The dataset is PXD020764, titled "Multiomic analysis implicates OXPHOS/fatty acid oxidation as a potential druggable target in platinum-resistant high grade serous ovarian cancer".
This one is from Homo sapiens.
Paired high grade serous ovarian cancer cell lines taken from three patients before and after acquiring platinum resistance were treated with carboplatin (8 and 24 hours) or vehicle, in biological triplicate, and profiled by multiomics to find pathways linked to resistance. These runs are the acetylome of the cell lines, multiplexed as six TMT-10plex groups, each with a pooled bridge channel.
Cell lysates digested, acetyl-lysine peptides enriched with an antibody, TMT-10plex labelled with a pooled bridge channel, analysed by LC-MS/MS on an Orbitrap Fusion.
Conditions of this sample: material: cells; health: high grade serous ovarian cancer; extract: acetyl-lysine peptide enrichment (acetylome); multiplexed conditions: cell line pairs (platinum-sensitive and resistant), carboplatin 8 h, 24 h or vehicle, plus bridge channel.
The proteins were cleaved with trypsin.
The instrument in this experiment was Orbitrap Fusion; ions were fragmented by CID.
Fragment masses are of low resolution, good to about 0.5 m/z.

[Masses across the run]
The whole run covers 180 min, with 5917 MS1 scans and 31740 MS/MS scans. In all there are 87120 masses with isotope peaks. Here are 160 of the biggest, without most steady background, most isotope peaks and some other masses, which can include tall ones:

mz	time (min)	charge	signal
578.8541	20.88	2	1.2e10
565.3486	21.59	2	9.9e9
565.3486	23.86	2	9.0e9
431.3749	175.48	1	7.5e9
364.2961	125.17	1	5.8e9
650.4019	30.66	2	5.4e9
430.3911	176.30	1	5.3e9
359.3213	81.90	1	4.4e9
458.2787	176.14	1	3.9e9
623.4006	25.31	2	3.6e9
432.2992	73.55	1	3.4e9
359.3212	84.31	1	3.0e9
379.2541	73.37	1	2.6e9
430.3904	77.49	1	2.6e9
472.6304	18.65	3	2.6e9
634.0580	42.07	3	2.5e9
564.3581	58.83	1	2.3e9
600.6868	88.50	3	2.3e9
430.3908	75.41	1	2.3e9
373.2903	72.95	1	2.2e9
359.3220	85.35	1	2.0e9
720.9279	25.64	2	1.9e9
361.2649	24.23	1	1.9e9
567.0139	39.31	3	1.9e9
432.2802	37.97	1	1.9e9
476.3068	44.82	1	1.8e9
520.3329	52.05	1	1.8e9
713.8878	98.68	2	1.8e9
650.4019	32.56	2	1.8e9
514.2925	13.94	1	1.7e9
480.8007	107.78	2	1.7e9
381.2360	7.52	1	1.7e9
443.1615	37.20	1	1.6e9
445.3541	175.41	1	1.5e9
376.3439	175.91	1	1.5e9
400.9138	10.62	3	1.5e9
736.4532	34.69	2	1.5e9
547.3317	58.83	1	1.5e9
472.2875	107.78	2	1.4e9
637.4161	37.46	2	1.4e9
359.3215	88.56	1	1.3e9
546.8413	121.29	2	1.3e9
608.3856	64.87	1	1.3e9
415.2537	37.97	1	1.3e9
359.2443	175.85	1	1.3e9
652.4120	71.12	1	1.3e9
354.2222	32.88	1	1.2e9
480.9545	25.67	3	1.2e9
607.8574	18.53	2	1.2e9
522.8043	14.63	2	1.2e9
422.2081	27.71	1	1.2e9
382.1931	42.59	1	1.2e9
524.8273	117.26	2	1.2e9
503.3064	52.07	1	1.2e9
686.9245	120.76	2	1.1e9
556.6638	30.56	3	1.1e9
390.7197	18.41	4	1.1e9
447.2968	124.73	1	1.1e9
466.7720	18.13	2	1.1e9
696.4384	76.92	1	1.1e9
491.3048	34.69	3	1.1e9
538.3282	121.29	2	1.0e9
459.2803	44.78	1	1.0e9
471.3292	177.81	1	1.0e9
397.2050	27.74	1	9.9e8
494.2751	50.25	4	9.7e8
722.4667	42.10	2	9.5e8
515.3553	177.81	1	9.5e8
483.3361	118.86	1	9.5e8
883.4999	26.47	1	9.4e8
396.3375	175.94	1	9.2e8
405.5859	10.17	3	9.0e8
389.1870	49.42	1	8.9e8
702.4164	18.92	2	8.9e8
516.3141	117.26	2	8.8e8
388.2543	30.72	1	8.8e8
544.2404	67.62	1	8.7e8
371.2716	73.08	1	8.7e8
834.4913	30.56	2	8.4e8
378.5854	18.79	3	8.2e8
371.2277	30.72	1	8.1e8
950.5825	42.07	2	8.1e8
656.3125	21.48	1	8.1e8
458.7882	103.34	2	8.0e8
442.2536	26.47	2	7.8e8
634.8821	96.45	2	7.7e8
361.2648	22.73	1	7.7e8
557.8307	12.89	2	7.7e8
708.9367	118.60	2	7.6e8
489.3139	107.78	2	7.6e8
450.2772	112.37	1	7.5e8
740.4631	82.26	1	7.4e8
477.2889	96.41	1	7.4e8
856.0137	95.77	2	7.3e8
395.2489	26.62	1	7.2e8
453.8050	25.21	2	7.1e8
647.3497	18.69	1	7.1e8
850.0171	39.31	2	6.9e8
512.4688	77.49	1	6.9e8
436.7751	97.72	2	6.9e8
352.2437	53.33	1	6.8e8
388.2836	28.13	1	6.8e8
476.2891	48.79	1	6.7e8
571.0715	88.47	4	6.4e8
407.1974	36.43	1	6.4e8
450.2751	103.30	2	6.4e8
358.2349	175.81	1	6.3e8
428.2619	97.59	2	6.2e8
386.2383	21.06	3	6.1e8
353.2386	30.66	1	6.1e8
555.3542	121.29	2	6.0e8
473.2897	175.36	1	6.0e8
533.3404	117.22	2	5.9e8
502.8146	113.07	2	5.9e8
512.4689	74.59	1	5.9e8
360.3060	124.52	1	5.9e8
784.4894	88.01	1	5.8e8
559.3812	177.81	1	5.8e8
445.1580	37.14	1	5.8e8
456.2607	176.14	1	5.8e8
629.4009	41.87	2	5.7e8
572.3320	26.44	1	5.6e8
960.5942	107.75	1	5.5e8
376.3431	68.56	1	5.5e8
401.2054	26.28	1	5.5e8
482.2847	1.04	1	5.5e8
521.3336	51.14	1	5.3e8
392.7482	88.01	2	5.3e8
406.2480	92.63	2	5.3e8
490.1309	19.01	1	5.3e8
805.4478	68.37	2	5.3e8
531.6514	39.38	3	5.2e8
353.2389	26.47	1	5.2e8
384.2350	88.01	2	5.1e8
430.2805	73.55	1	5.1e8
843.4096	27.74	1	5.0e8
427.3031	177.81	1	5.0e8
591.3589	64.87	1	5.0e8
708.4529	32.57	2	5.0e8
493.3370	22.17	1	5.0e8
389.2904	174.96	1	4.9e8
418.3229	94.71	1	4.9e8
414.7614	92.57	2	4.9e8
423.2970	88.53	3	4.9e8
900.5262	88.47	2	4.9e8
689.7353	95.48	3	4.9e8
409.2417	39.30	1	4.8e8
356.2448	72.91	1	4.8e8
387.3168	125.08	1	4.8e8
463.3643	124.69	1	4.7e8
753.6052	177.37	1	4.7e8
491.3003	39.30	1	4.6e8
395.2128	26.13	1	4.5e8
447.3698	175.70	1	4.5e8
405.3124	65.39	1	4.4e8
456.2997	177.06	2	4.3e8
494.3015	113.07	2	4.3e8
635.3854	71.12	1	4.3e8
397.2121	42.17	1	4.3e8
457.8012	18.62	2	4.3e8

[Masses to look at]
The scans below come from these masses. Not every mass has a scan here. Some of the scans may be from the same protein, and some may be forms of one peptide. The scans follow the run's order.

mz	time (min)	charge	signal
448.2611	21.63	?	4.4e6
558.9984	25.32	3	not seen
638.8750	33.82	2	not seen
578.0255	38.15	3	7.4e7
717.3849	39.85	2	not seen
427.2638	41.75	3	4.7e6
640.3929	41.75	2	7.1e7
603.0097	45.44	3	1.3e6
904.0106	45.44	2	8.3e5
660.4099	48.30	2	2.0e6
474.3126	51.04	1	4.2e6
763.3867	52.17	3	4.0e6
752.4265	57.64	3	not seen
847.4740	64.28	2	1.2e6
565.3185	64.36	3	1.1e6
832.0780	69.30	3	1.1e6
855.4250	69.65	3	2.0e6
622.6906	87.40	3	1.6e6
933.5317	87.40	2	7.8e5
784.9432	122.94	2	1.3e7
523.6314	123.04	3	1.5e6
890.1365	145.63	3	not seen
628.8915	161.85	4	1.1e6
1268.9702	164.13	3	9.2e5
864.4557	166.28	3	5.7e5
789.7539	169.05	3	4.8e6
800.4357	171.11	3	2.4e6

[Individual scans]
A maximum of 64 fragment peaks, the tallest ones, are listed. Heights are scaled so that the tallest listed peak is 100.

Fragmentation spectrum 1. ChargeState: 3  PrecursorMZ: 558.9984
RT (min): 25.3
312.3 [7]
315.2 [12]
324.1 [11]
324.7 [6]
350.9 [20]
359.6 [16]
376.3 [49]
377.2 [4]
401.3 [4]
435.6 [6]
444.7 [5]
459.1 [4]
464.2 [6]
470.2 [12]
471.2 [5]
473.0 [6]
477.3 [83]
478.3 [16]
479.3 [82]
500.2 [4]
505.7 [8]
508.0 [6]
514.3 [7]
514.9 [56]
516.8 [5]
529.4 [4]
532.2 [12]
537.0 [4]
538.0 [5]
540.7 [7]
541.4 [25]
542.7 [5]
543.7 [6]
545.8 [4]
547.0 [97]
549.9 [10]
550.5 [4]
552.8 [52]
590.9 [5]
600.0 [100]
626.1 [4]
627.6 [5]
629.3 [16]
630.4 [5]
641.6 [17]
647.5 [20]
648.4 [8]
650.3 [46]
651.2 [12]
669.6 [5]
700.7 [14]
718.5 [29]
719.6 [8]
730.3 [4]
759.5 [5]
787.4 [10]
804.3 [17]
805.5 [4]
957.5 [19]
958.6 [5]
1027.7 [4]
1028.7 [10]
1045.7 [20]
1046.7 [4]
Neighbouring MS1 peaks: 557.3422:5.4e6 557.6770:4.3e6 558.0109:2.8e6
Possible peptides:
* (+229.16)-QLQTAVSNVEK(+229.16) (0.95)
Fragment ions: b4^2+ or y4-H2O^2+ (350.9), y1 (376.3), y1 M+1 (377.2), b7^2+ (479.3), b10-H2O^2+ (641.6), b10^2+ (650.3), y4 (718.5), y4 M+1 (719.6), y5-H2O (787.4), b7 (957.5), b7 M+1 (958.6)

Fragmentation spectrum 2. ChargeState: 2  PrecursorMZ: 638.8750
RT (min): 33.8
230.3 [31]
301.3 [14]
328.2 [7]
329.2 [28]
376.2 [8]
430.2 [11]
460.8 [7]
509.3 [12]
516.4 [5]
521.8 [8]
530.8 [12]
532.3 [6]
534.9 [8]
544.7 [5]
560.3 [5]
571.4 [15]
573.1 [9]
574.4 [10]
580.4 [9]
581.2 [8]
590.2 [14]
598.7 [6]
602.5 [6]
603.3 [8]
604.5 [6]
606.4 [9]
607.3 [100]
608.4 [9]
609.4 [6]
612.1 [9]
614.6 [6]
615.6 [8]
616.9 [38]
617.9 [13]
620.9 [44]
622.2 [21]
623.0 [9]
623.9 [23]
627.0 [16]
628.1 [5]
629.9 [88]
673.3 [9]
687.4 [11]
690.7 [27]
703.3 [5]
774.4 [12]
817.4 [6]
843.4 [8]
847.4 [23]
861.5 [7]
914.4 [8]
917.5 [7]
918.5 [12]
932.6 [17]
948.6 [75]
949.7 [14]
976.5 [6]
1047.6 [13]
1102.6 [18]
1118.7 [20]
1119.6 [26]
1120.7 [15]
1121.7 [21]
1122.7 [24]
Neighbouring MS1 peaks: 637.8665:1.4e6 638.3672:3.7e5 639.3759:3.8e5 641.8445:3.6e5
Possible peptides:
* (+229.16)-VTGSLSSAK(+42.01)R (0.99)
Fragment ions: a1 (301.3), y2-NH3 (328.2), b1 (329.2), b2 (430.2), b4 (574.4), y5 (590.2), prec-H2O^2+ (629.9), b5 (687.4), y6 (703.3), b6 (774.4), b7-H2O (843.4), y8 (847.4), b7 (861.5), b8-H2O (914.4), b8 (932.6), y9 (948.6), y9 M+1 (949.7), b9 (1102.6)

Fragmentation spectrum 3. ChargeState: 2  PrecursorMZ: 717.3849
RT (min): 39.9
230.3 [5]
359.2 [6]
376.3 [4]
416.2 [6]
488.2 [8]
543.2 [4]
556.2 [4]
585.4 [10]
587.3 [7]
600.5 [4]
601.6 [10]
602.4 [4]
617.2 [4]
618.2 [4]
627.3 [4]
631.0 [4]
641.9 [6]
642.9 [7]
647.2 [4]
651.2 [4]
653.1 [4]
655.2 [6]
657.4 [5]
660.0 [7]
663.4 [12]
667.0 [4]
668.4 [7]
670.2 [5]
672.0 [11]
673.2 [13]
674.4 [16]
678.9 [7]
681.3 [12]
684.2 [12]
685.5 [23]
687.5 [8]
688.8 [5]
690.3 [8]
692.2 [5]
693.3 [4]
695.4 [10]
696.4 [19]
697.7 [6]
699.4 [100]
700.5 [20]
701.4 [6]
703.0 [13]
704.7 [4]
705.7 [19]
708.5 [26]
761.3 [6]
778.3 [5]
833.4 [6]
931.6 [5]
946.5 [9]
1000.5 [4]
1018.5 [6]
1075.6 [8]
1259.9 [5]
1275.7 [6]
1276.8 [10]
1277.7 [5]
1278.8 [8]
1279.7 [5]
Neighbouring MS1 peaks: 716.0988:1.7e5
Possible peptides:
* (+229.16)-EELC(+57.02)K(+42.01)SIQR (0.99)
Fragment ions: b1 (359.2), y3 (416.2), b2 (488.2), b3 (601.6), y5 (673.2), prec-H2O^2+ (708.5), b4 (761.3), y6 (833.4), b5 (931.6), y7 (946.5), b6-H2O (1000.5), b6 (1018.5), y8 (1075.6)

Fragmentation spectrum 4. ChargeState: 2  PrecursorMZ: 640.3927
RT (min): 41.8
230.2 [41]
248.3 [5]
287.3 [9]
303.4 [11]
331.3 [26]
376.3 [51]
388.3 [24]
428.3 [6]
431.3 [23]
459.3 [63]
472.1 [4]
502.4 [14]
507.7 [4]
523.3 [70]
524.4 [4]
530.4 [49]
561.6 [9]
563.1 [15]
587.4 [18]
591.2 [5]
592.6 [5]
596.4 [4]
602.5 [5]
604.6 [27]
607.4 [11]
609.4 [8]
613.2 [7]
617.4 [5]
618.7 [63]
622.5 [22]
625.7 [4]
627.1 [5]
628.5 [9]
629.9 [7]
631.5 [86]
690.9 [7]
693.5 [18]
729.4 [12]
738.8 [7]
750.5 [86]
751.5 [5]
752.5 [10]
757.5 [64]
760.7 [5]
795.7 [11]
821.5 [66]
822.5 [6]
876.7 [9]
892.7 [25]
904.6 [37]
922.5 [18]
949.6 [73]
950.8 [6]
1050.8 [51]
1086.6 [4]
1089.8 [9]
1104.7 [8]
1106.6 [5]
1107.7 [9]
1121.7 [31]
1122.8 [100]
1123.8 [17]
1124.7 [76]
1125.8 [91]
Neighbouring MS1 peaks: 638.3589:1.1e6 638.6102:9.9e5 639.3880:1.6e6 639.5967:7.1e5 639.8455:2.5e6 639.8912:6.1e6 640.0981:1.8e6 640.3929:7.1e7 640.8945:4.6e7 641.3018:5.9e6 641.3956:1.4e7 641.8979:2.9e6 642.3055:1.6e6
Possible peptides:
* (+229.16)-TGAAGK(+42.01)FK(+229.16) (0.99)
Fragment ions: a1 (303.4), b1 (331.3), y1 (376.3), b2 (388.3), a3 (431.3), b3 (459.3), y2 (523.3), y2 M+1 (524.4), b4 (530.4), b5 (587.4), prec-H2O^2+ (631.5), y3 (693.5), y4 (750.5), y4 M+1 (751.5), b6 (757.5), y5 (821.5), y5 M+1 (822.5), y6 (892.7), b7 (904.6), y7 (949.6), y7 M+1 (950.8)

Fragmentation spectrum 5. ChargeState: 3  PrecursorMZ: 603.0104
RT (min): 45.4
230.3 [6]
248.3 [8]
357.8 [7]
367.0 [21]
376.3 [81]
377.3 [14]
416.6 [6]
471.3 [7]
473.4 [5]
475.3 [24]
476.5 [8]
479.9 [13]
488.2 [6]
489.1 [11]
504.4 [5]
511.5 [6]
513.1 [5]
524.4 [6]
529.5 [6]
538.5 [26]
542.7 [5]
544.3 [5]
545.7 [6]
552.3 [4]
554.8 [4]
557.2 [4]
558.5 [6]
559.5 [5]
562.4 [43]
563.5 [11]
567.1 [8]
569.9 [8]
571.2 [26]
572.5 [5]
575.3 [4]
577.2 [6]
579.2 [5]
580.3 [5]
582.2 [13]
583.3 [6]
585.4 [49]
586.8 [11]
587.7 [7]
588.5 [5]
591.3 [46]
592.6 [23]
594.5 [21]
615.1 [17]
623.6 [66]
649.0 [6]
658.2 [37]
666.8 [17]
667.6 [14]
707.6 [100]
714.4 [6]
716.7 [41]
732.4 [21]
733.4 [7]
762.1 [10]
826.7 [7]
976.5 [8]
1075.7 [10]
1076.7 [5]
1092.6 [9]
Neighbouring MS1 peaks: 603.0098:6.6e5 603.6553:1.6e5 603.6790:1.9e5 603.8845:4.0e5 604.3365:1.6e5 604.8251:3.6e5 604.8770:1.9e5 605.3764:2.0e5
Possible peptides:
* (+229.16)-IQSC(+57.02)NSGVK(+42.01)SVK(+229.16) (0.99)
Fragment ions: y4^2+ (367.0), y1 (376.3), y1 M+1 (377.3), b2 (471.3), y2 (475.3), y2 M+1 (476.5), b7-H2O^2+ or y7-NH3^2+ (479.9), y11^3+ or b7^2+ (489.1), b8^2+ (538.5), y3-H2O (544.3), y3 (562.4), y3 M+1 (563.5), b9^2+ (623.6), b10^2+ (666.8), b11-H2O^2+ (707.6), y4-H2O (714.4), b11^2+ (716.7), y4 (732.4), y4 M+1 (733.4), b7 (976.5)

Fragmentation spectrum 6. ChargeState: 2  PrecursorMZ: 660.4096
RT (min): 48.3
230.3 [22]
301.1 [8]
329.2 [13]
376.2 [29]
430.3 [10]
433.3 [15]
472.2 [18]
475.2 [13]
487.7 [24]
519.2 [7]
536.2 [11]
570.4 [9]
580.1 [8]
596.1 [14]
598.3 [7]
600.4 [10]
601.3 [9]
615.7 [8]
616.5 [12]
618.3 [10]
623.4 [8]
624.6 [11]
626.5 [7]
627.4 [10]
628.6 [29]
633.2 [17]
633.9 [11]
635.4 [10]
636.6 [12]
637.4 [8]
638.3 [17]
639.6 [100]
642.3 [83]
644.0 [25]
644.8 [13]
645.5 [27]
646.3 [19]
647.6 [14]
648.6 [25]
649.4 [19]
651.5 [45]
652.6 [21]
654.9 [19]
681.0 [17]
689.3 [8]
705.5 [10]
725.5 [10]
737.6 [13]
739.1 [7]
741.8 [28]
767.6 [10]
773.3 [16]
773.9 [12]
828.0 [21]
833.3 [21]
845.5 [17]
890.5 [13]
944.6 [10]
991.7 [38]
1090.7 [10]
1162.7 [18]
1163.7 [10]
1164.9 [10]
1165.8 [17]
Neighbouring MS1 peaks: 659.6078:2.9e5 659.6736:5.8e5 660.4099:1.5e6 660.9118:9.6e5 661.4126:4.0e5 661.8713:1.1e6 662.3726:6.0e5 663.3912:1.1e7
Possible peptides:
* (+229.16)-VTGGMK(+42.01)VK(+229.16) (0.99)
Fragment ions: a1 (301.1), b1 (329.2), y1 (376.2), b2 (430.3), y2 (475.2), y3-H2O (627.4), y3 (645.5), prec-H2O^2+ (651.5), b6 (845.5), y6 (890.5), b7 (944.6), y7 (991.7)

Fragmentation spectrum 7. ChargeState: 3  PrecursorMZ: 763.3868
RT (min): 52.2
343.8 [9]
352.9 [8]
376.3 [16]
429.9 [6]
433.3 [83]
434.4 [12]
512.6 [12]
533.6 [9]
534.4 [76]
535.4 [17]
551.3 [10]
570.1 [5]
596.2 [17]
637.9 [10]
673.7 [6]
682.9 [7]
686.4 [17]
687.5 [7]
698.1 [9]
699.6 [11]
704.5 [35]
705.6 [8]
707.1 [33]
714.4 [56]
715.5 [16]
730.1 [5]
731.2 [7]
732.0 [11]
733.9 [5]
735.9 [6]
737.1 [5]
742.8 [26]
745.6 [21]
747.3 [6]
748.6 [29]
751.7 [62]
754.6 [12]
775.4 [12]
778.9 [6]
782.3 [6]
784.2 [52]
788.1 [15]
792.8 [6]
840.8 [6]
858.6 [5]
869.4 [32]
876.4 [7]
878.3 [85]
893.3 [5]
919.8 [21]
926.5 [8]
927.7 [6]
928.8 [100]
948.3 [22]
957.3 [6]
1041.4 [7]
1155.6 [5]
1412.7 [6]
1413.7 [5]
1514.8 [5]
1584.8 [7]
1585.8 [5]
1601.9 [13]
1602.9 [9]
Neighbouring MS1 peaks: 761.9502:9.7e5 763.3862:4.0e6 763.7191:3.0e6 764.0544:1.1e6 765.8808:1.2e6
Possible peptides:
* (+229.16)-SSFYPDGGDQETAK(+42.01)TGK(+229.16) (0.99)
Fragment ions: y4^2+ (352.9), y1 (376.3), y2 (433.3), y2 M+1 (434.4), y3 (534.4), y3 M+1 (535.4), b3 (551.3), y4-H2O or a4 (686.4), b11-H2O^2+ (698.1), y4 (704.5), y4 M+1 (705.6), b11^2+ (707.1), b4 (714.4), b4 M+1 (715.5), b12-H2O^2+ (748.6), y5 (775.4), y13-H2O^2+ (778.9), b13-H2O^2+ (784.2), y13^2+ (788.1), b13^2+ (792.8), y6-H2O (858.6), y14^2+ (869.4), y6 (876.4), b14^2+ (878.3), b6 (926.5), b15^2+ (928.8), b16-H2O^2+ or b16-NH3^2+ (948.3), b16^2+ (957.3), b9 (1155.6), b11 (1412.7), b11 M+1 (1413.7), b13 (1584.8), b13 M+1 (1585.8)

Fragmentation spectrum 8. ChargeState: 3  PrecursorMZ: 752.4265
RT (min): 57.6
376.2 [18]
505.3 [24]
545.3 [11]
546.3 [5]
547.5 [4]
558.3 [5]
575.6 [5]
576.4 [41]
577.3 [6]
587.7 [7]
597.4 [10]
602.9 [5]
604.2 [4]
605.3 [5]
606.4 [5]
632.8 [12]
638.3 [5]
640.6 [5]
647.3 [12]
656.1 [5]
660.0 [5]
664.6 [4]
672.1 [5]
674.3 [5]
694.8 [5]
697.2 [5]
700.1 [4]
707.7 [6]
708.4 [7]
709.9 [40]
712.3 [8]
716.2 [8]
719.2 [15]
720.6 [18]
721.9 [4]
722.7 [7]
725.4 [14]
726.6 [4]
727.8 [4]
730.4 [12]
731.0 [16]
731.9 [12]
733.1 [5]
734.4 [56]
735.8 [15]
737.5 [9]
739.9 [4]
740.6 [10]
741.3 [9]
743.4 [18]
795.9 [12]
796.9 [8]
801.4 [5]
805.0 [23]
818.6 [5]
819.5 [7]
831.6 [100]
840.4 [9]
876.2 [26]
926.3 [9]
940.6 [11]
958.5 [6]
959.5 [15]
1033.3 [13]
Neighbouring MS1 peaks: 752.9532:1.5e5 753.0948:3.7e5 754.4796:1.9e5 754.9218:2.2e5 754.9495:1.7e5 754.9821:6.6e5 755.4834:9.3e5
Possible peptides:
* (+229.16)-EPAK(+42.01)TQPAVATAATAAEK(+229.16) (0.99)
Fragment ions: y1 (376.2), y2 (505.3), y3-H2O (558.3), y3 (576.4), y3 M+1 (577.3), b9^2+ (597.4), b10^2+ (632.8), y4 (647.3), b4 (697.2), b12-H2O^2+ (709.9), b12^2+ (719.2), y13-H2O^2+ (720.6), y5-H2O (730.4), b14-H2O^2+ (795.9), y6-H2O (801.4), b14^2+ (805.0), y6 (819.5), b15-H2O^2+ (831.6), b15^2+ (840.4), b16^2+ (876.2), b6 (926.3), b17^2+ (940.6)

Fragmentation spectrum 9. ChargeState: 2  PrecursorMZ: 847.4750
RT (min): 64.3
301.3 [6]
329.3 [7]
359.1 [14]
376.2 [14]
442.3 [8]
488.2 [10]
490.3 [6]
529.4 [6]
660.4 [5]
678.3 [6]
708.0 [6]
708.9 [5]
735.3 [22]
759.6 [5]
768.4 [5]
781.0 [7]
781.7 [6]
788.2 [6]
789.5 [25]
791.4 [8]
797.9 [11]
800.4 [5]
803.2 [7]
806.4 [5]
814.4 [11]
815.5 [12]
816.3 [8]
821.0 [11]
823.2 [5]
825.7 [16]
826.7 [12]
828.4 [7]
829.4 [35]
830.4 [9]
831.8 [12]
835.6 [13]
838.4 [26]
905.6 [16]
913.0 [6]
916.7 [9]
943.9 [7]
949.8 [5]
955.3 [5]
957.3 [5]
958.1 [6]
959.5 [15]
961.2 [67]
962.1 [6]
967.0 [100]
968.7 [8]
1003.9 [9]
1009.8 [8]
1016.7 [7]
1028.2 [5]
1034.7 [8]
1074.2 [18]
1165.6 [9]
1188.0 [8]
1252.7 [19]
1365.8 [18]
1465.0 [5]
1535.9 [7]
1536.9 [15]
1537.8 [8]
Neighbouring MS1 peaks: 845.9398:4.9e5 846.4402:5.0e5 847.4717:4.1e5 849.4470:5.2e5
Possible peptides:
* (+229.16)-VISMEK(+42.01)GGNMK(+229.16) (0.99)
Fragment ions: a1 (301.3), b1 (329.3), y1 (376.2), b2 (442.3), y2-NH3 (490.3), b3 (529.4), y4 (678.3), y5 (735.3), b5 (789.5), prec-H2O^2+ (838.4), y6 (905.6), b6 (959.5), y7 (1034.7), y8 (1165.6), y9 (1252.7), y10 (1365.8)

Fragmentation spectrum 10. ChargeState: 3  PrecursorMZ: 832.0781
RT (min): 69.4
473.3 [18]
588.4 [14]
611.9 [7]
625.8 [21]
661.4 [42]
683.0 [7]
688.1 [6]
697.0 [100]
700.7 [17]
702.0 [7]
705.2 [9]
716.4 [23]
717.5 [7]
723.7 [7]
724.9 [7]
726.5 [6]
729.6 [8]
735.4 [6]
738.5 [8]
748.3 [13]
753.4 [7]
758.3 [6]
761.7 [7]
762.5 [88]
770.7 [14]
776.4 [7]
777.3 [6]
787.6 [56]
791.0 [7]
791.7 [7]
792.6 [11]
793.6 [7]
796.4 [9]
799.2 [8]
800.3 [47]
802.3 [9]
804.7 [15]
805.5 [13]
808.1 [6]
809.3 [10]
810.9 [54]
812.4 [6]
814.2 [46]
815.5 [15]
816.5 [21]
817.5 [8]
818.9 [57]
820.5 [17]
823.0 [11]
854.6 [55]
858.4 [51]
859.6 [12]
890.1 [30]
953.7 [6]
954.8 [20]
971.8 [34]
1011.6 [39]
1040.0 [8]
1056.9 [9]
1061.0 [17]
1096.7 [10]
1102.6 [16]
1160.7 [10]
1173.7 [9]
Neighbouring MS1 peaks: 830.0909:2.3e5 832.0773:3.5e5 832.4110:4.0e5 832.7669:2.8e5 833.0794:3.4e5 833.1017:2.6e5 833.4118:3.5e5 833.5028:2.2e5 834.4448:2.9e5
Possible peptides:
* (+229.16)-ADRDESSPYAAMLAAQDVAQR (0.99)
Fragment ions: y4 (473.3), y5 (588.4), b9^2+ (625.8), b10^2+ (661.4), b11^2+ (697.0), y6 (716.4), y6 M+1 (717.5), b12^2+ (762.5), y15^2+ (796.4), b5 (816.5), b5 M+1 (817.5), b13^2+ (818.9), b14^2+ (854.6), y8 (858.4), y8 M+1 (859.6), b15^2+ (890.1), b17^2+ (1011.6), y19^2+ (1040.0), b18^2+ (1061.0), b19^2+ (1096.7), y10 (1102.6), b20^2+ (1160.7), y11 (1173.7)

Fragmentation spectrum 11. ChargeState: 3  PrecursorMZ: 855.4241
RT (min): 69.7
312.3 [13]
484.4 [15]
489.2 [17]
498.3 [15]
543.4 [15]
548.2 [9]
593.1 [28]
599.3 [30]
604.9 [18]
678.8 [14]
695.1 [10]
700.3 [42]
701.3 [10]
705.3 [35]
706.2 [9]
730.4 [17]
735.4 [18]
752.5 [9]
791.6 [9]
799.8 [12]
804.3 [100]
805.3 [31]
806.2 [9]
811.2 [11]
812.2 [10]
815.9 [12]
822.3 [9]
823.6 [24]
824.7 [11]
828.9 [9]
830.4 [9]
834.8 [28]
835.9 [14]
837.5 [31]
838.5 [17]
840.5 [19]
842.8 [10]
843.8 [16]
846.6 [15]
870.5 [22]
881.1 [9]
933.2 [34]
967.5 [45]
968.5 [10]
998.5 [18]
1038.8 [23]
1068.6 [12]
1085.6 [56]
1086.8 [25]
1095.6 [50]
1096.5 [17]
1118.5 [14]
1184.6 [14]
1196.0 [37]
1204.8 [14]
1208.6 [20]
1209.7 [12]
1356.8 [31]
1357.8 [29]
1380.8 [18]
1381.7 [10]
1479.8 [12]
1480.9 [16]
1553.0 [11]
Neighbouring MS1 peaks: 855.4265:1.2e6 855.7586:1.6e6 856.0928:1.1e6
Possible peptides:
* (+229.16)-SGDSEVYQLGDVSQK(+42.01)TTWHR (0.99)
Fragment ions: y2 (312.3), b3 (489.2), y3 (498.3), y8^2+ (543.4), y9^2+ (593.1), y4 (599.3), y11^2+ (678.8), y5 (700.3), y5 M+1 (701.3), b5 (705.3), b5 M+1 (706.2), y12^2+ (735.4), y13^2+ (799.8), b6 (804.3), b6 M+1 (805.3), y6 (870.5), y14^2+ (881.1), b15^2+ (933.2), b7 (967.5), b7 M+1 (968.5), y7 (998.5), y17^2+ (1038.8), y8-NH3 (1068.6), y8 (1085.6), y8 M+1 (1086.8), b8 (1095.6), b8 M+1 (1096.5), y9 (1184.6), b19^2+ (1196.0), b9 (1208.6), b9 M+1 (1209.7), y11 (1356.8), y11 M+1 (1357.8), b11 (1380.8), b11 M+1 (1381.7), b12 (1479.8)

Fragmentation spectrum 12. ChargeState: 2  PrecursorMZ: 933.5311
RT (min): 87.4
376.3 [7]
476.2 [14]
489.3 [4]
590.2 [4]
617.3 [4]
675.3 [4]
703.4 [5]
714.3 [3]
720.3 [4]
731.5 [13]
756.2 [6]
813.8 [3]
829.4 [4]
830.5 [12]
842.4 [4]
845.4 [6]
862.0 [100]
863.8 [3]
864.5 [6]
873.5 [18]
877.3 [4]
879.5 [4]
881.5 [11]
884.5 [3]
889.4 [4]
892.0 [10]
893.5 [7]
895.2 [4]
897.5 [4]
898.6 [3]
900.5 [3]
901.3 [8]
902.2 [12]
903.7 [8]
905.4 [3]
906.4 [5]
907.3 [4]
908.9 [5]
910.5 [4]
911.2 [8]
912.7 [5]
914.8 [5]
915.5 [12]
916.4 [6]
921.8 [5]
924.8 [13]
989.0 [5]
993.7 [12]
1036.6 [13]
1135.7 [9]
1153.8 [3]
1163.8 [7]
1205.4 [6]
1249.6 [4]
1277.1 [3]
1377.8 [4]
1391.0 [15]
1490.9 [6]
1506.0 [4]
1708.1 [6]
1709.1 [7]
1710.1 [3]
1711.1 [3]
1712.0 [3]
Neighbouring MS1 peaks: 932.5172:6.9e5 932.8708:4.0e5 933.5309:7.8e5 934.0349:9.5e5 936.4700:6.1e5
Possible peptides:
* (+229.16)-MDNLK(+42.01)YVNQLK(+229.16) (0.99)
Fragment ions: y1 (376.3), b2 (476.2), y2 (489.3), b3 (590.2), y3 (617.3), b4 (703.4), y4 (731.5), y5 (830.5), b5 (873.5), prec-H2O^2+ (924.8), y6 (993.7), b6 (1036.6), b7 (1135.7), y7 (1163.8), b8 (1249.6), b9 (1377.8), y9 (1391.0), b10 (1490.9), y10 (1506.0)

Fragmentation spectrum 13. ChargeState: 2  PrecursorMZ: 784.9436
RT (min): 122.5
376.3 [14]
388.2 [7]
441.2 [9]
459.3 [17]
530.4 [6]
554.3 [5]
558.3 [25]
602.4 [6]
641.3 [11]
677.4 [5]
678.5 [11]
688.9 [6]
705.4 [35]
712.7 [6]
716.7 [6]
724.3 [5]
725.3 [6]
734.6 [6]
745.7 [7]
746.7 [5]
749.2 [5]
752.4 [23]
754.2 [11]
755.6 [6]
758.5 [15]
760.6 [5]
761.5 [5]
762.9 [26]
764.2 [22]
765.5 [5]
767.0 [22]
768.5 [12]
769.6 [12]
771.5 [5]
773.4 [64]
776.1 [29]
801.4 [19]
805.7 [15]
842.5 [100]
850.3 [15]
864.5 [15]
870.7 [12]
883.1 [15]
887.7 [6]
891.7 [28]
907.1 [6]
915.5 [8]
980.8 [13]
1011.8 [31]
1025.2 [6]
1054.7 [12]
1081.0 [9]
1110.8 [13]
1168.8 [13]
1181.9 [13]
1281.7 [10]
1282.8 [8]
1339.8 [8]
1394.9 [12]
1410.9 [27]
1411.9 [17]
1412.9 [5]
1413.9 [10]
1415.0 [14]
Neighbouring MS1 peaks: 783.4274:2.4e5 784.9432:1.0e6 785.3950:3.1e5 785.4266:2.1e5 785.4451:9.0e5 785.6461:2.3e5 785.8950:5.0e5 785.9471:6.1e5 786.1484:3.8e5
Possible peptides:
* (+229.16)-GTAVFWYNLLR (0.99)
Fragment ions: b2 (388.2), b3-H2O (441.2), b3 (459.3), a4 (530.4), b4 (558.3), a5 (677.4), y5 (678.5), b5 (705.4), prec-H2O^2+ (776.1), y6 (864.5), b6 (891.7), y7 (1011.8), b7 (1054.7), y8 (1110.8), b8 (1168.8), y9 (1181.9), b9 (1281.7), b10 (1394.9)

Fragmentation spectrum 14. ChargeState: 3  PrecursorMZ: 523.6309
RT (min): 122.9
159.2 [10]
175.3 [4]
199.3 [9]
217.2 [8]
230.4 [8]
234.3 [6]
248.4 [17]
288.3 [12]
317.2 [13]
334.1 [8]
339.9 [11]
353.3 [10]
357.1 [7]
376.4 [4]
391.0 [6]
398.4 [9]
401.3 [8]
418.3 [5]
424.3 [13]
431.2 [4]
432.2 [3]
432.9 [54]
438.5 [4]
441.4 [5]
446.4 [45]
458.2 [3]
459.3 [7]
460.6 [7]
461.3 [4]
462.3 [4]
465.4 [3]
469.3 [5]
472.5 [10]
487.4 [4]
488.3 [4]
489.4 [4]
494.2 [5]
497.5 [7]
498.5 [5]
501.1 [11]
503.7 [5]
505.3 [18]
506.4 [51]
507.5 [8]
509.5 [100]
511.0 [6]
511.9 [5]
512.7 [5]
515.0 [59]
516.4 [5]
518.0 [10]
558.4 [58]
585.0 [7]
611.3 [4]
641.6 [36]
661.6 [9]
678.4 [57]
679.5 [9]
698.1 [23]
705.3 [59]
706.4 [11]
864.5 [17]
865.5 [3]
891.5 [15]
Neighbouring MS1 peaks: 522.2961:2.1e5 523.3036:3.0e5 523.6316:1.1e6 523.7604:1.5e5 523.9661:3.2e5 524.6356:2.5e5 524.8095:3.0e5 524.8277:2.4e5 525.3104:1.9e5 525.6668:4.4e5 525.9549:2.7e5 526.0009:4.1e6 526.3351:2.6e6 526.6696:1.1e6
Same neutral mass as scan 13, in a different charge state and at about the same time. Shared peaks include that scan's b3, b4, b5, b6, y5 and y6.
Possible peptides:
* (+229.16)-GTAVFWYNLLR (0.99)
Fragment ions: Imm-W (159.2), y1 (175.3), y2 (288.3), y5^2+ (339.9), b5^2+ (353.3), y3 (401.3), a3 (431.2), y6^2+ (432.9), b3-H2O (441.4), b6^2+ (446.4), b3 (459.3), y7^2+ (506.4), prec-H2O^3+ (518.0), b4 (558.4), b8^2+ (585.0), b9^2+ (641.6), y5 (678.4), y5 M+1 (679.5), b10^2+ (698.1), b5 (705.3), b5 M+1 (706.4), y6 (864.5), y6 M+1 (865.5), b6 (891.5)

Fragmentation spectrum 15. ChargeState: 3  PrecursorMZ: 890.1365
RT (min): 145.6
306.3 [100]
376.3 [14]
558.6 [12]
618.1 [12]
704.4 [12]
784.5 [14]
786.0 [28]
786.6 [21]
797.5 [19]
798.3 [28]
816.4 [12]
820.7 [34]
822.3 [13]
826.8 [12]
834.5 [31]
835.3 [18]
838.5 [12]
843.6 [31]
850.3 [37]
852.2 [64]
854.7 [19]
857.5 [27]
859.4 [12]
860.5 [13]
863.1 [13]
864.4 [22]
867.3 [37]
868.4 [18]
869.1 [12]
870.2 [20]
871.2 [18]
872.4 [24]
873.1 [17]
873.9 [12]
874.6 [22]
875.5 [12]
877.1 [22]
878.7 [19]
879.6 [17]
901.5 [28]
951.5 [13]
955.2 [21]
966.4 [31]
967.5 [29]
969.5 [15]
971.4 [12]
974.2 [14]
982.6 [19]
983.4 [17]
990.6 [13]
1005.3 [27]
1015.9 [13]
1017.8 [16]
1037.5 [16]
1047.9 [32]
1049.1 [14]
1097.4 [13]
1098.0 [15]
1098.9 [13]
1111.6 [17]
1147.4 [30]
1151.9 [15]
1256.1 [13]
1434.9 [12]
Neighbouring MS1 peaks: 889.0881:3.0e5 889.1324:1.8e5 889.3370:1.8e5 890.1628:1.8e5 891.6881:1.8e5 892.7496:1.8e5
Possible peptides:
* (+229.16)-QWIQ(+0.98)ISDAVYHMVYEQAK(+229.16) (0.45)
* (+229.16)-Q(+0.98)WIQISDAVYHMVYEQAK(+229.16) (0.45)
Fragment ions under the best match: y1 (376.3), y4 (704.4), y11^2+ (784.5), b11^2+ (786.6), y5-NH3 (850.3), b12^2+ (852.2), y5 (867.3), y5 M+1 (868.4), b13^2+ (901.5), y6 (966.4), b6-NH3 (969.5), b15^2+ (1047.9), y7 (1097.4), b16^2+ (1111.6)

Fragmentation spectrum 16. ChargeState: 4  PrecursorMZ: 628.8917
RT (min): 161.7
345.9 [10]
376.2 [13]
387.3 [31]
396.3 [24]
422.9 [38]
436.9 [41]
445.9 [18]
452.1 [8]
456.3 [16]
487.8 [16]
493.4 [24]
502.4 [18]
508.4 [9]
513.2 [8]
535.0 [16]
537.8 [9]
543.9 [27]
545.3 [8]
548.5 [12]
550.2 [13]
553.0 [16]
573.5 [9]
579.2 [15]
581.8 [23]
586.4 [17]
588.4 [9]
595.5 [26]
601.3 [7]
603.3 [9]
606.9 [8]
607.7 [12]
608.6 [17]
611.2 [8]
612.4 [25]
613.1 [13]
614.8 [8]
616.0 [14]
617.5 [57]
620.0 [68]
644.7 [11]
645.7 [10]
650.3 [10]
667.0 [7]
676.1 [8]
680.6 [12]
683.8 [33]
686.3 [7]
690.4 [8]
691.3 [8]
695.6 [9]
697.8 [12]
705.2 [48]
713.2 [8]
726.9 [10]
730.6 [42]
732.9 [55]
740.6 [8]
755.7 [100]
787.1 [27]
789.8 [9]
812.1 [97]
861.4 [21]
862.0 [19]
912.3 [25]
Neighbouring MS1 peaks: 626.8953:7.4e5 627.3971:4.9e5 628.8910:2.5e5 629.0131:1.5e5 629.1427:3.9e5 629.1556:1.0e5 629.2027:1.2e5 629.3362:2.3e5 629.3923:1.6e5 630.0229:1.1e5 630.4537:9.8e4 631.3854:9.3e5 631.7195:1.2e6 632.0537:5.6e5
Possible peptides:
* (+229.16)-LIPHTVLTFVFLEQLRK(+229.16) (0.99)
Fragment ions: b4^2+ (345.9), y1 (376.2), b5^2+ (396.3), b6^2+ (445.9), y5^2+ (452.1), b2 (456.3), b7^2+ (502.4), b8^2+ (553.0), b9-H2O^2+ (617.5), b10-H2O^2+ (667.0), b10^2+ (676.1), b4 (690.4), y9^2+ (705.2), b11-H2O^2+ (740.6), y10^2+ (755.7), y11^2+ (812.1), y13^2+ (912.3)

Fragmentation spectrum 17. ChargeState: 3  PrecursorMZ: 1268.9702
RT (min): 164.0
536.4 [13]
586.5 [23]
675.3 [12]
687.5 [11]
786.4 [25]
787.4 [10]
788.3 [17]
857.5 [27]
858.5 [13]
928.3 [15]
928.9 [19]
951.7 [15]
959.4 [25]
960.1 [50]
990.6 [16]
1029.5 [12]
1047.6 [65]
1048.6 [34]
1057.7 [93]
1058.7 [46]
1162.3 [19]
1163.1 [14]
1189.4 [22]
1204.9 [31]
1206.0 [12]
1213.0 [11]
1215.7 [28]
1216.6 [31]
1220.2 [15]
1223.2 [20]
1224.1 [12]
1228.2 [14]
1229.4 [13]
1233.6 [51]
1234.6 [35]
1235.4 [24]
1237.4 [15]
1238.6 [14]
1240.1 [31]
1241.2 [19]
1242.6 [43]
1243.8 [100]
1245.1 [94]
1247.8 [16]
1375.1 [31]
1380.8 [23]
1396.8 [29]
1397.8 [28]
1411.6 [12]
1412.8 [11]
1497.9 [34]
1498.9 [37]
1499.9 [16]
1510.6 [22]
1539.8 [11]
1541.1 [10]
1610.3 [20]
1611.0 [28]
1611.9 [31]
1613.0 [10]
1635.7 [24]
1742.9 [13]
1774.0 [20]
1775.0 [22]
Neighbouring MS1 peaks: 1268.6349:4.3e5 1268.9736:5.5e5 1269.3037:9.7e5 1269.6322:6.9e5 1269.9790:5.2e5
Possible peptides:
* (+229.16)-QIDTVAAEWPAQTNYLYLTYWGTTHDLTFR via the M+1 peak (0.85)
* something else (0.15)
Fragment ions: y4 (536.4), b3 (586.5), b4 (687.5), b5 (786.4), b5 M+1 (787.4), y6 (788.3), b6 (857.5), b6 M+1 (858.5), y8 (990.6), y9-H2O or a8 (1029.5), y9 (1047.6), y9 M+1 (1048.6), b8 (1057.7), b8 M+1 (1058.7), b19^2+ (1204.9), y10-H2O or a9 (1215.7), y10 (1233.6), y10 M+1 (1234.6), b9 (1243.8), y11 (1396.8), y11 M+1 (1397.8), y12 (1497.9), y12 M+1 (1498.9), b12 (1539.8), y13 (1611.0), y13 M+1 (1611.9), y14 (1774.0), y14 M+1 (1775.0)

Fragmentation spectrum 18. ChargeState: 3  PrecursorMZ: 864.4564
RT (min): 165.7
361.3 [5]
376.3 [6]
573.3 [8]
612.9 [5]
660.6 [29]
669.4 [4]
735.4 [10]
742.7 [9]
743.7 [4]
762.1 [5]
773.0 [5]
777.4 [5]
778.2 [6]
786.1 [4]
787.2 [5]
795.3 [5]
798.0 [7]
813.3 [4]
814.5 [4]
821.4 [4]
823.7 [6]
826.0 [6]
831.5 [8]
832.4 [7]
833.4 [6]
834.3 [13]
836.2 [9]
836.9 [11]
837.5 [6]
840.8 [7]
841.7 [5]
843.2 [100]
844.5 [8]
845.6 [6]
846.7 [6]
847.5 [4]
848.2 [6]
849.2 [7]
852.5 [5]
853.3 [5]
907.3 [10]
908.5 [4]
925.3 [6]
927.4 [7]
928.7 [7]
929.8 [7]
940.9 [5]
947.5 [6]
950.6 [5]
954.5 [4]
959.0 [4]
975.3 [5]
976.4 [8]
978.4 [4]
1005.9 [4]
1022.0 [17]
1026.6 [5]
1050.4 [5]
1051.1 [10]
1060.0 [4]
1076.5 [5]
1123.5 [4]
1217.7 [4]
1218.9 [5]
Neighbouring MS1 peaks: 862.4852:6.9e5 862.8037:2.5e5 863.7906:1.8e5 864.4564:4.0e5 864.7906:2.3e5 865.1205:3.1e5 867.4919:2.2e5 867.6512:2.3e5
Possible peptides:
* (+229.16)-QVEGK(+42.01)NPVTIFSLATNEMWR (0.99)
Fragment ions: b11^2+ (742.7), b5-H2O (795.3), b5 (813.3), b13-NH3^2+ or b13-H2O^2+ (834.3), y6 (836.2), b13^2+ (843.2), y7 (907.3), b6 (927.4), b8 (1123.5)

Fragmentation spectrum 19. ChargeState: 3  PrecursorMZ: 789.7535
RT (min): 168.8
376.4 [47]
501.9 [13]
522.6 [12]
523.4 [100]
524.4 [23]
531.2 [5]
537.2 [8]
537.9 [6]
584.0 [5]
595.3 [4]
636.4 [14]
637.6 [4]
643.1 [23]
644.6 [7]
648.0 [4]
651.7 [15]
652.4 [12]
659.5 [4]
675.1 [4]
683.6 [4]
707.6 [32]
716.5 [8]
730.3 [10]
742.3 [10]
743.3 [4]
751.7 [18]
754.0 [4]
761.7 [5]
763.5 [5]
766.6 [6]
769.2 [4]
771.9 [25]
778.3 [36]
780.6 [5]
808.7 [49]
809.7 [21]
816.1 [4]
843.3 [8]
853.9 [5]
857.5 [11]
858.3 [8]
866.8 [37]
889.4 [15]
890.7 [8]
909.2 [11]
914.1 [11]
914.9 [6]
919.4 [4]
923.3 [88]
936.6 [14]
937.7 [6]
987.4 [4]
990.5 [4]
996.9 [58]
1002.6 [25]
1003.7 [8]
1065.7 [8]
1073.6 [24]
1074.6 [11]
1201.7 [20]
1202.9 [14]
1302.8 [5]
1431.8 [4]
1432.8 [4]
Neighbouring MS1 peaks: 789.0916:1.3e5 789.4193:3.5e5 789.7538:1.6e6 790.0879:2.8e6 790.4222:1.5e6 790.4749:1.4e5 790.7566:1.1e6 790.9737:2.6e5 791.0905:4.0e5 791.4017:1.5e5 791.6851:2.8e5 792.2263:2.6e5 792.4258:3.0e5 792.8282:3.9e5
Possible peptides:
* (+229.16)-SMFFFLAQTEQGDIFK(+229.16) (0.99)
Fragment ions: y1 (376.4), b6^2+ (501.9), y2 (523.4), y2 M+1 (524.4), y8^2+ (584.0), b3 (595.3), y3 (636.4), b9-H2O^2+ (643.1), y9^2+ (648.0), b9^2+ (651.7), y10^2+ (683.6), b10-H2O^2+ (707.6), b10^2+ (716.5), b4 (742.3), b4 M+1 (743.3), y4 (751.7), b11^2+ (780.6), y5 (808.7), y5 M+1 (809.7), b13-H2O^2+ (857.5), b13^2+ (866.8), b5 (889.4), b14-H2O^2+ (914.1), b14^2+ (923.3), y6 (936.6), y6 M+1 (937.7), b15^2+ (996.9), b6 (1002.6), b6 M+1 (1003.7), y7 (1065.7), b7 (1073.6), b7 M+1 (1074.6), b8 (1201.7), b8 M+1 (1202.9), b9 (1302.8), b10 (1431.8), b10 M+1 (1432.8)

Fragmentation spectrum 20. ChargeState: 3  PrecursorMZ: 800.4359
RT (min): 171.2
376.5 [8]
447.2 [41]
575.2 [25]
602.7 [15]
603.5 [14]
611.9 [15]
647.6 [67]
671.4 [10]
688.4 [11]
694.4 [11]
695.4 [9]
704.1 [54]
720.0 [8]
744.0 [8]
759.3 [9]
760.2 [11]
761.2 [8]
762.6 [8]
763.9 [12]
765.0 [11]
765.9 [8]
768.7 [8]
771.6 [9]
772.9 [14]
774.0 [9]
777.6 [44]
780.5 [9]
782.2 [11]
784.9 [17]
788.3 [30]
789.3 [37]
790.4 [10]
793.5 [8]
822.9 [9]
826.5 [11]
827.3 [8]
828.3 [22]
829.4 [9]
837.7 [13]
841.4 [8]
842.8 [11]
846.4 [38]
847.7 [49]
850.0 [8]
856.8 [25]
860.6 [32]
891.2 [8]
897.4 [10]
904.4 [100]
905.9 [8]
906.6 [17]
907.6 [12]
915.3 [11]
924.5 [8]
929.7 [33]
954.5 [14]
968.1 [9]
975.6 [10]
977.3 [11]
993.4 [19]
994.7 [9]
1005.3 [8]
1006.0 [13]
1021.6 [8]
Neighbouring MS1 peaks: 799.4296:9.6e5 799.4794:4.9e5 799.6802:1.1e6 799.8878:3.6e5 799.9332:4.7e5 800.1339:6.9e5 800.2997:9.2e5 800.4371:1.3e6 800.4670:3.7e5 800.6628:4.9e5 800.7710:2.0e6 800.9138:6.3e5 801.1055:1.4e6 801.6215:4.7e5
Possible peptides:
* (+229.16)-FGFIVIDGSGALFGTLQGNTR (0.99)
Fragment ions: y4 (447.2), y5 (575.2), b10^2+ (611.9), b11^2+ (647.6), y6 (688.4), b4 (694.4), b12^2+ (704.1), b13^2+ (777.6), y7 (789.3), y7 M+1 (790.4), b5 (793.5), y8-H2O (828.3), y8 (846.4), b15-H2O^2+ (847.7), b6 (906.6), b6 M+1 (907.6), b17^2+ (977.3), y9 (993.4), b7 (1021.6)

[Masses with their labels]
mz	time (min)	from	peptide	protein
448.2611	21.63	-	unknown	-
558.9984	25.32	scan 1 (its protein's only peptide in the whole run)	(+229.16)-QLQTAVSNVEK(+229.16)	CIBAR1 (rests on one peptide)
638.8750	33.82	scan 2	(+229.16)-VTGSLSSAK(+42.01)R	FEN1
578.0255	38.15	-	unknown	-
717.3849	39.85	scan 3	(+229.16)-EELC(+57.02)K(+42.01)SIQR	NIBAN2
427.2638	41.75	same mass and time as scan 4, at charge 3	(+229.16)-TGAAGK(+42.01)FK(+229.16)	FEN1
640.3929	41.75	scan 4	(+229.16)-TGAAGK(+42.01)FK(+229.16)	FEN1
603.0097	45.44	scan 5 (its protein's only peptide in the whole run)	(+229.16)-IQSC(+57.02)NSGVK(+42.01)SVK(+229.16)	PHF3 (rests on one peptide)
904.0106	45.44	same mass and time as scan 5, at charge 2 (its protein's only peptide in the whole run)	(+229.16)-IQSC(+57.02)NSGVK(+42.01)SVK(+229.16)	PHF3 (rests on one peptide)
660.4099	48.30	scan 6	(+229.16)-VTGGMK(+42.01)VK(+229.16)	RPS14
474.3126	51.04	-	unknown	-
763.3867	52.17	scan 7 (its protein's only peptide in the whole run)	(+229.16)-SSFYPDGGDQETAK(+42.01)TGK(+229.16)	BCLAF1 (rests on one peptide)
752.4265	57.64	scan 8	(+229.16)-EPAK(+42.01)TQPAVATAATAAEK(+229.16)	MECP2
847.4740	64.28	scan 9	(+229.16)-VISMEK(+42.01)GGNMK(+229.16)	CKMT1A (or a close relative)
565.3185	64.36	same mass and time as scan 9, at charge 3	(+229.16)-VISMEK(+42.01)GGNMK(+229.16)	CKMT1A (or a close relative)
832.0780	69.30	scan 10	(+229.16)-ADRDESSPYAAMLAAQDVAQR	RPS14
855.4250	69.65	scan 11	(+229.16)-SGDSEVYQLGDVSQK(+42.01)TTWHR	SSBP1
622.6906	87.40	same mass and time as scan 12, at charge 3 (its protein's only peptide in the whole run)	(+229.16)-MDNLK(+42.01)YVNQLK(+229.16)	CENPF (rests on one peptide)
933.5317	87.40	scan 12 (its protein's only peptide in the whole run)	(+229.16)-MDNLK(+42.01)YVNQLK(+229.16)	CENPF (rests on one peptide)
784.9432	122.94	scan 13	(+229.16)-GTAVFWYNLLR	P4HA2
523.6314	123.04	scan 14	(+229.16)-GTAVFWYNLLR	P4HA2
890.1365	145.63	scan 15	(+229.16)-QWIQ(+0.98)ISDAVYHMVYEQAK(+229.16) (site uncertain)	NIBAN2
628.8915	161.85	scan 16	(+229.16)-LIPHTVLTFVFLEQLRK(+229.16)	SLC25A10
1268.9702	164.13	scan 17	(+229.16)-QIDTVAAEWPAQTNYLYLTYWGTTHDLTFR via the M+1 peak	CAD
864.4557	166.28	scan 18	(+229.16)-QVEGK(+42.01)NPVTIFSLATNEMWR	SSBP1
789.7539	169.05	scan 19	(+229.16)-SMFFFLAQTEQGDIFK(+229.16)	SF3B3
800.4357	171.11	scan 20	(+229.16)-FGFIVIDGSGALFGTLQGNTR	ETF1

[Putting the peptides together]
- Scans 2 and 4: 2 peptides of Flap endonuclease 1 (FEN1, P39748). These scans cover residues 346-355 and 370-377 of its 380 residues.
- Scans 3 and 15: 2 peptides of Protein Niban 2 (NIBAN2, Q96TA1). These scans cover residues 267-284 and 463-471 of its 746 residues.
- Scans 6 and 10: 2 peptides of Small ribosomal subunit protein uS11 (RPS14, P62263). These scans cover residues 56-84 of its 151 residues.
- Scans 11 and 18: 2 peptides of Single-stranded DNA-binding protein, mitochondrial (SSBP1, Q04837). These scans cover residues 47-86 of its 148 residues.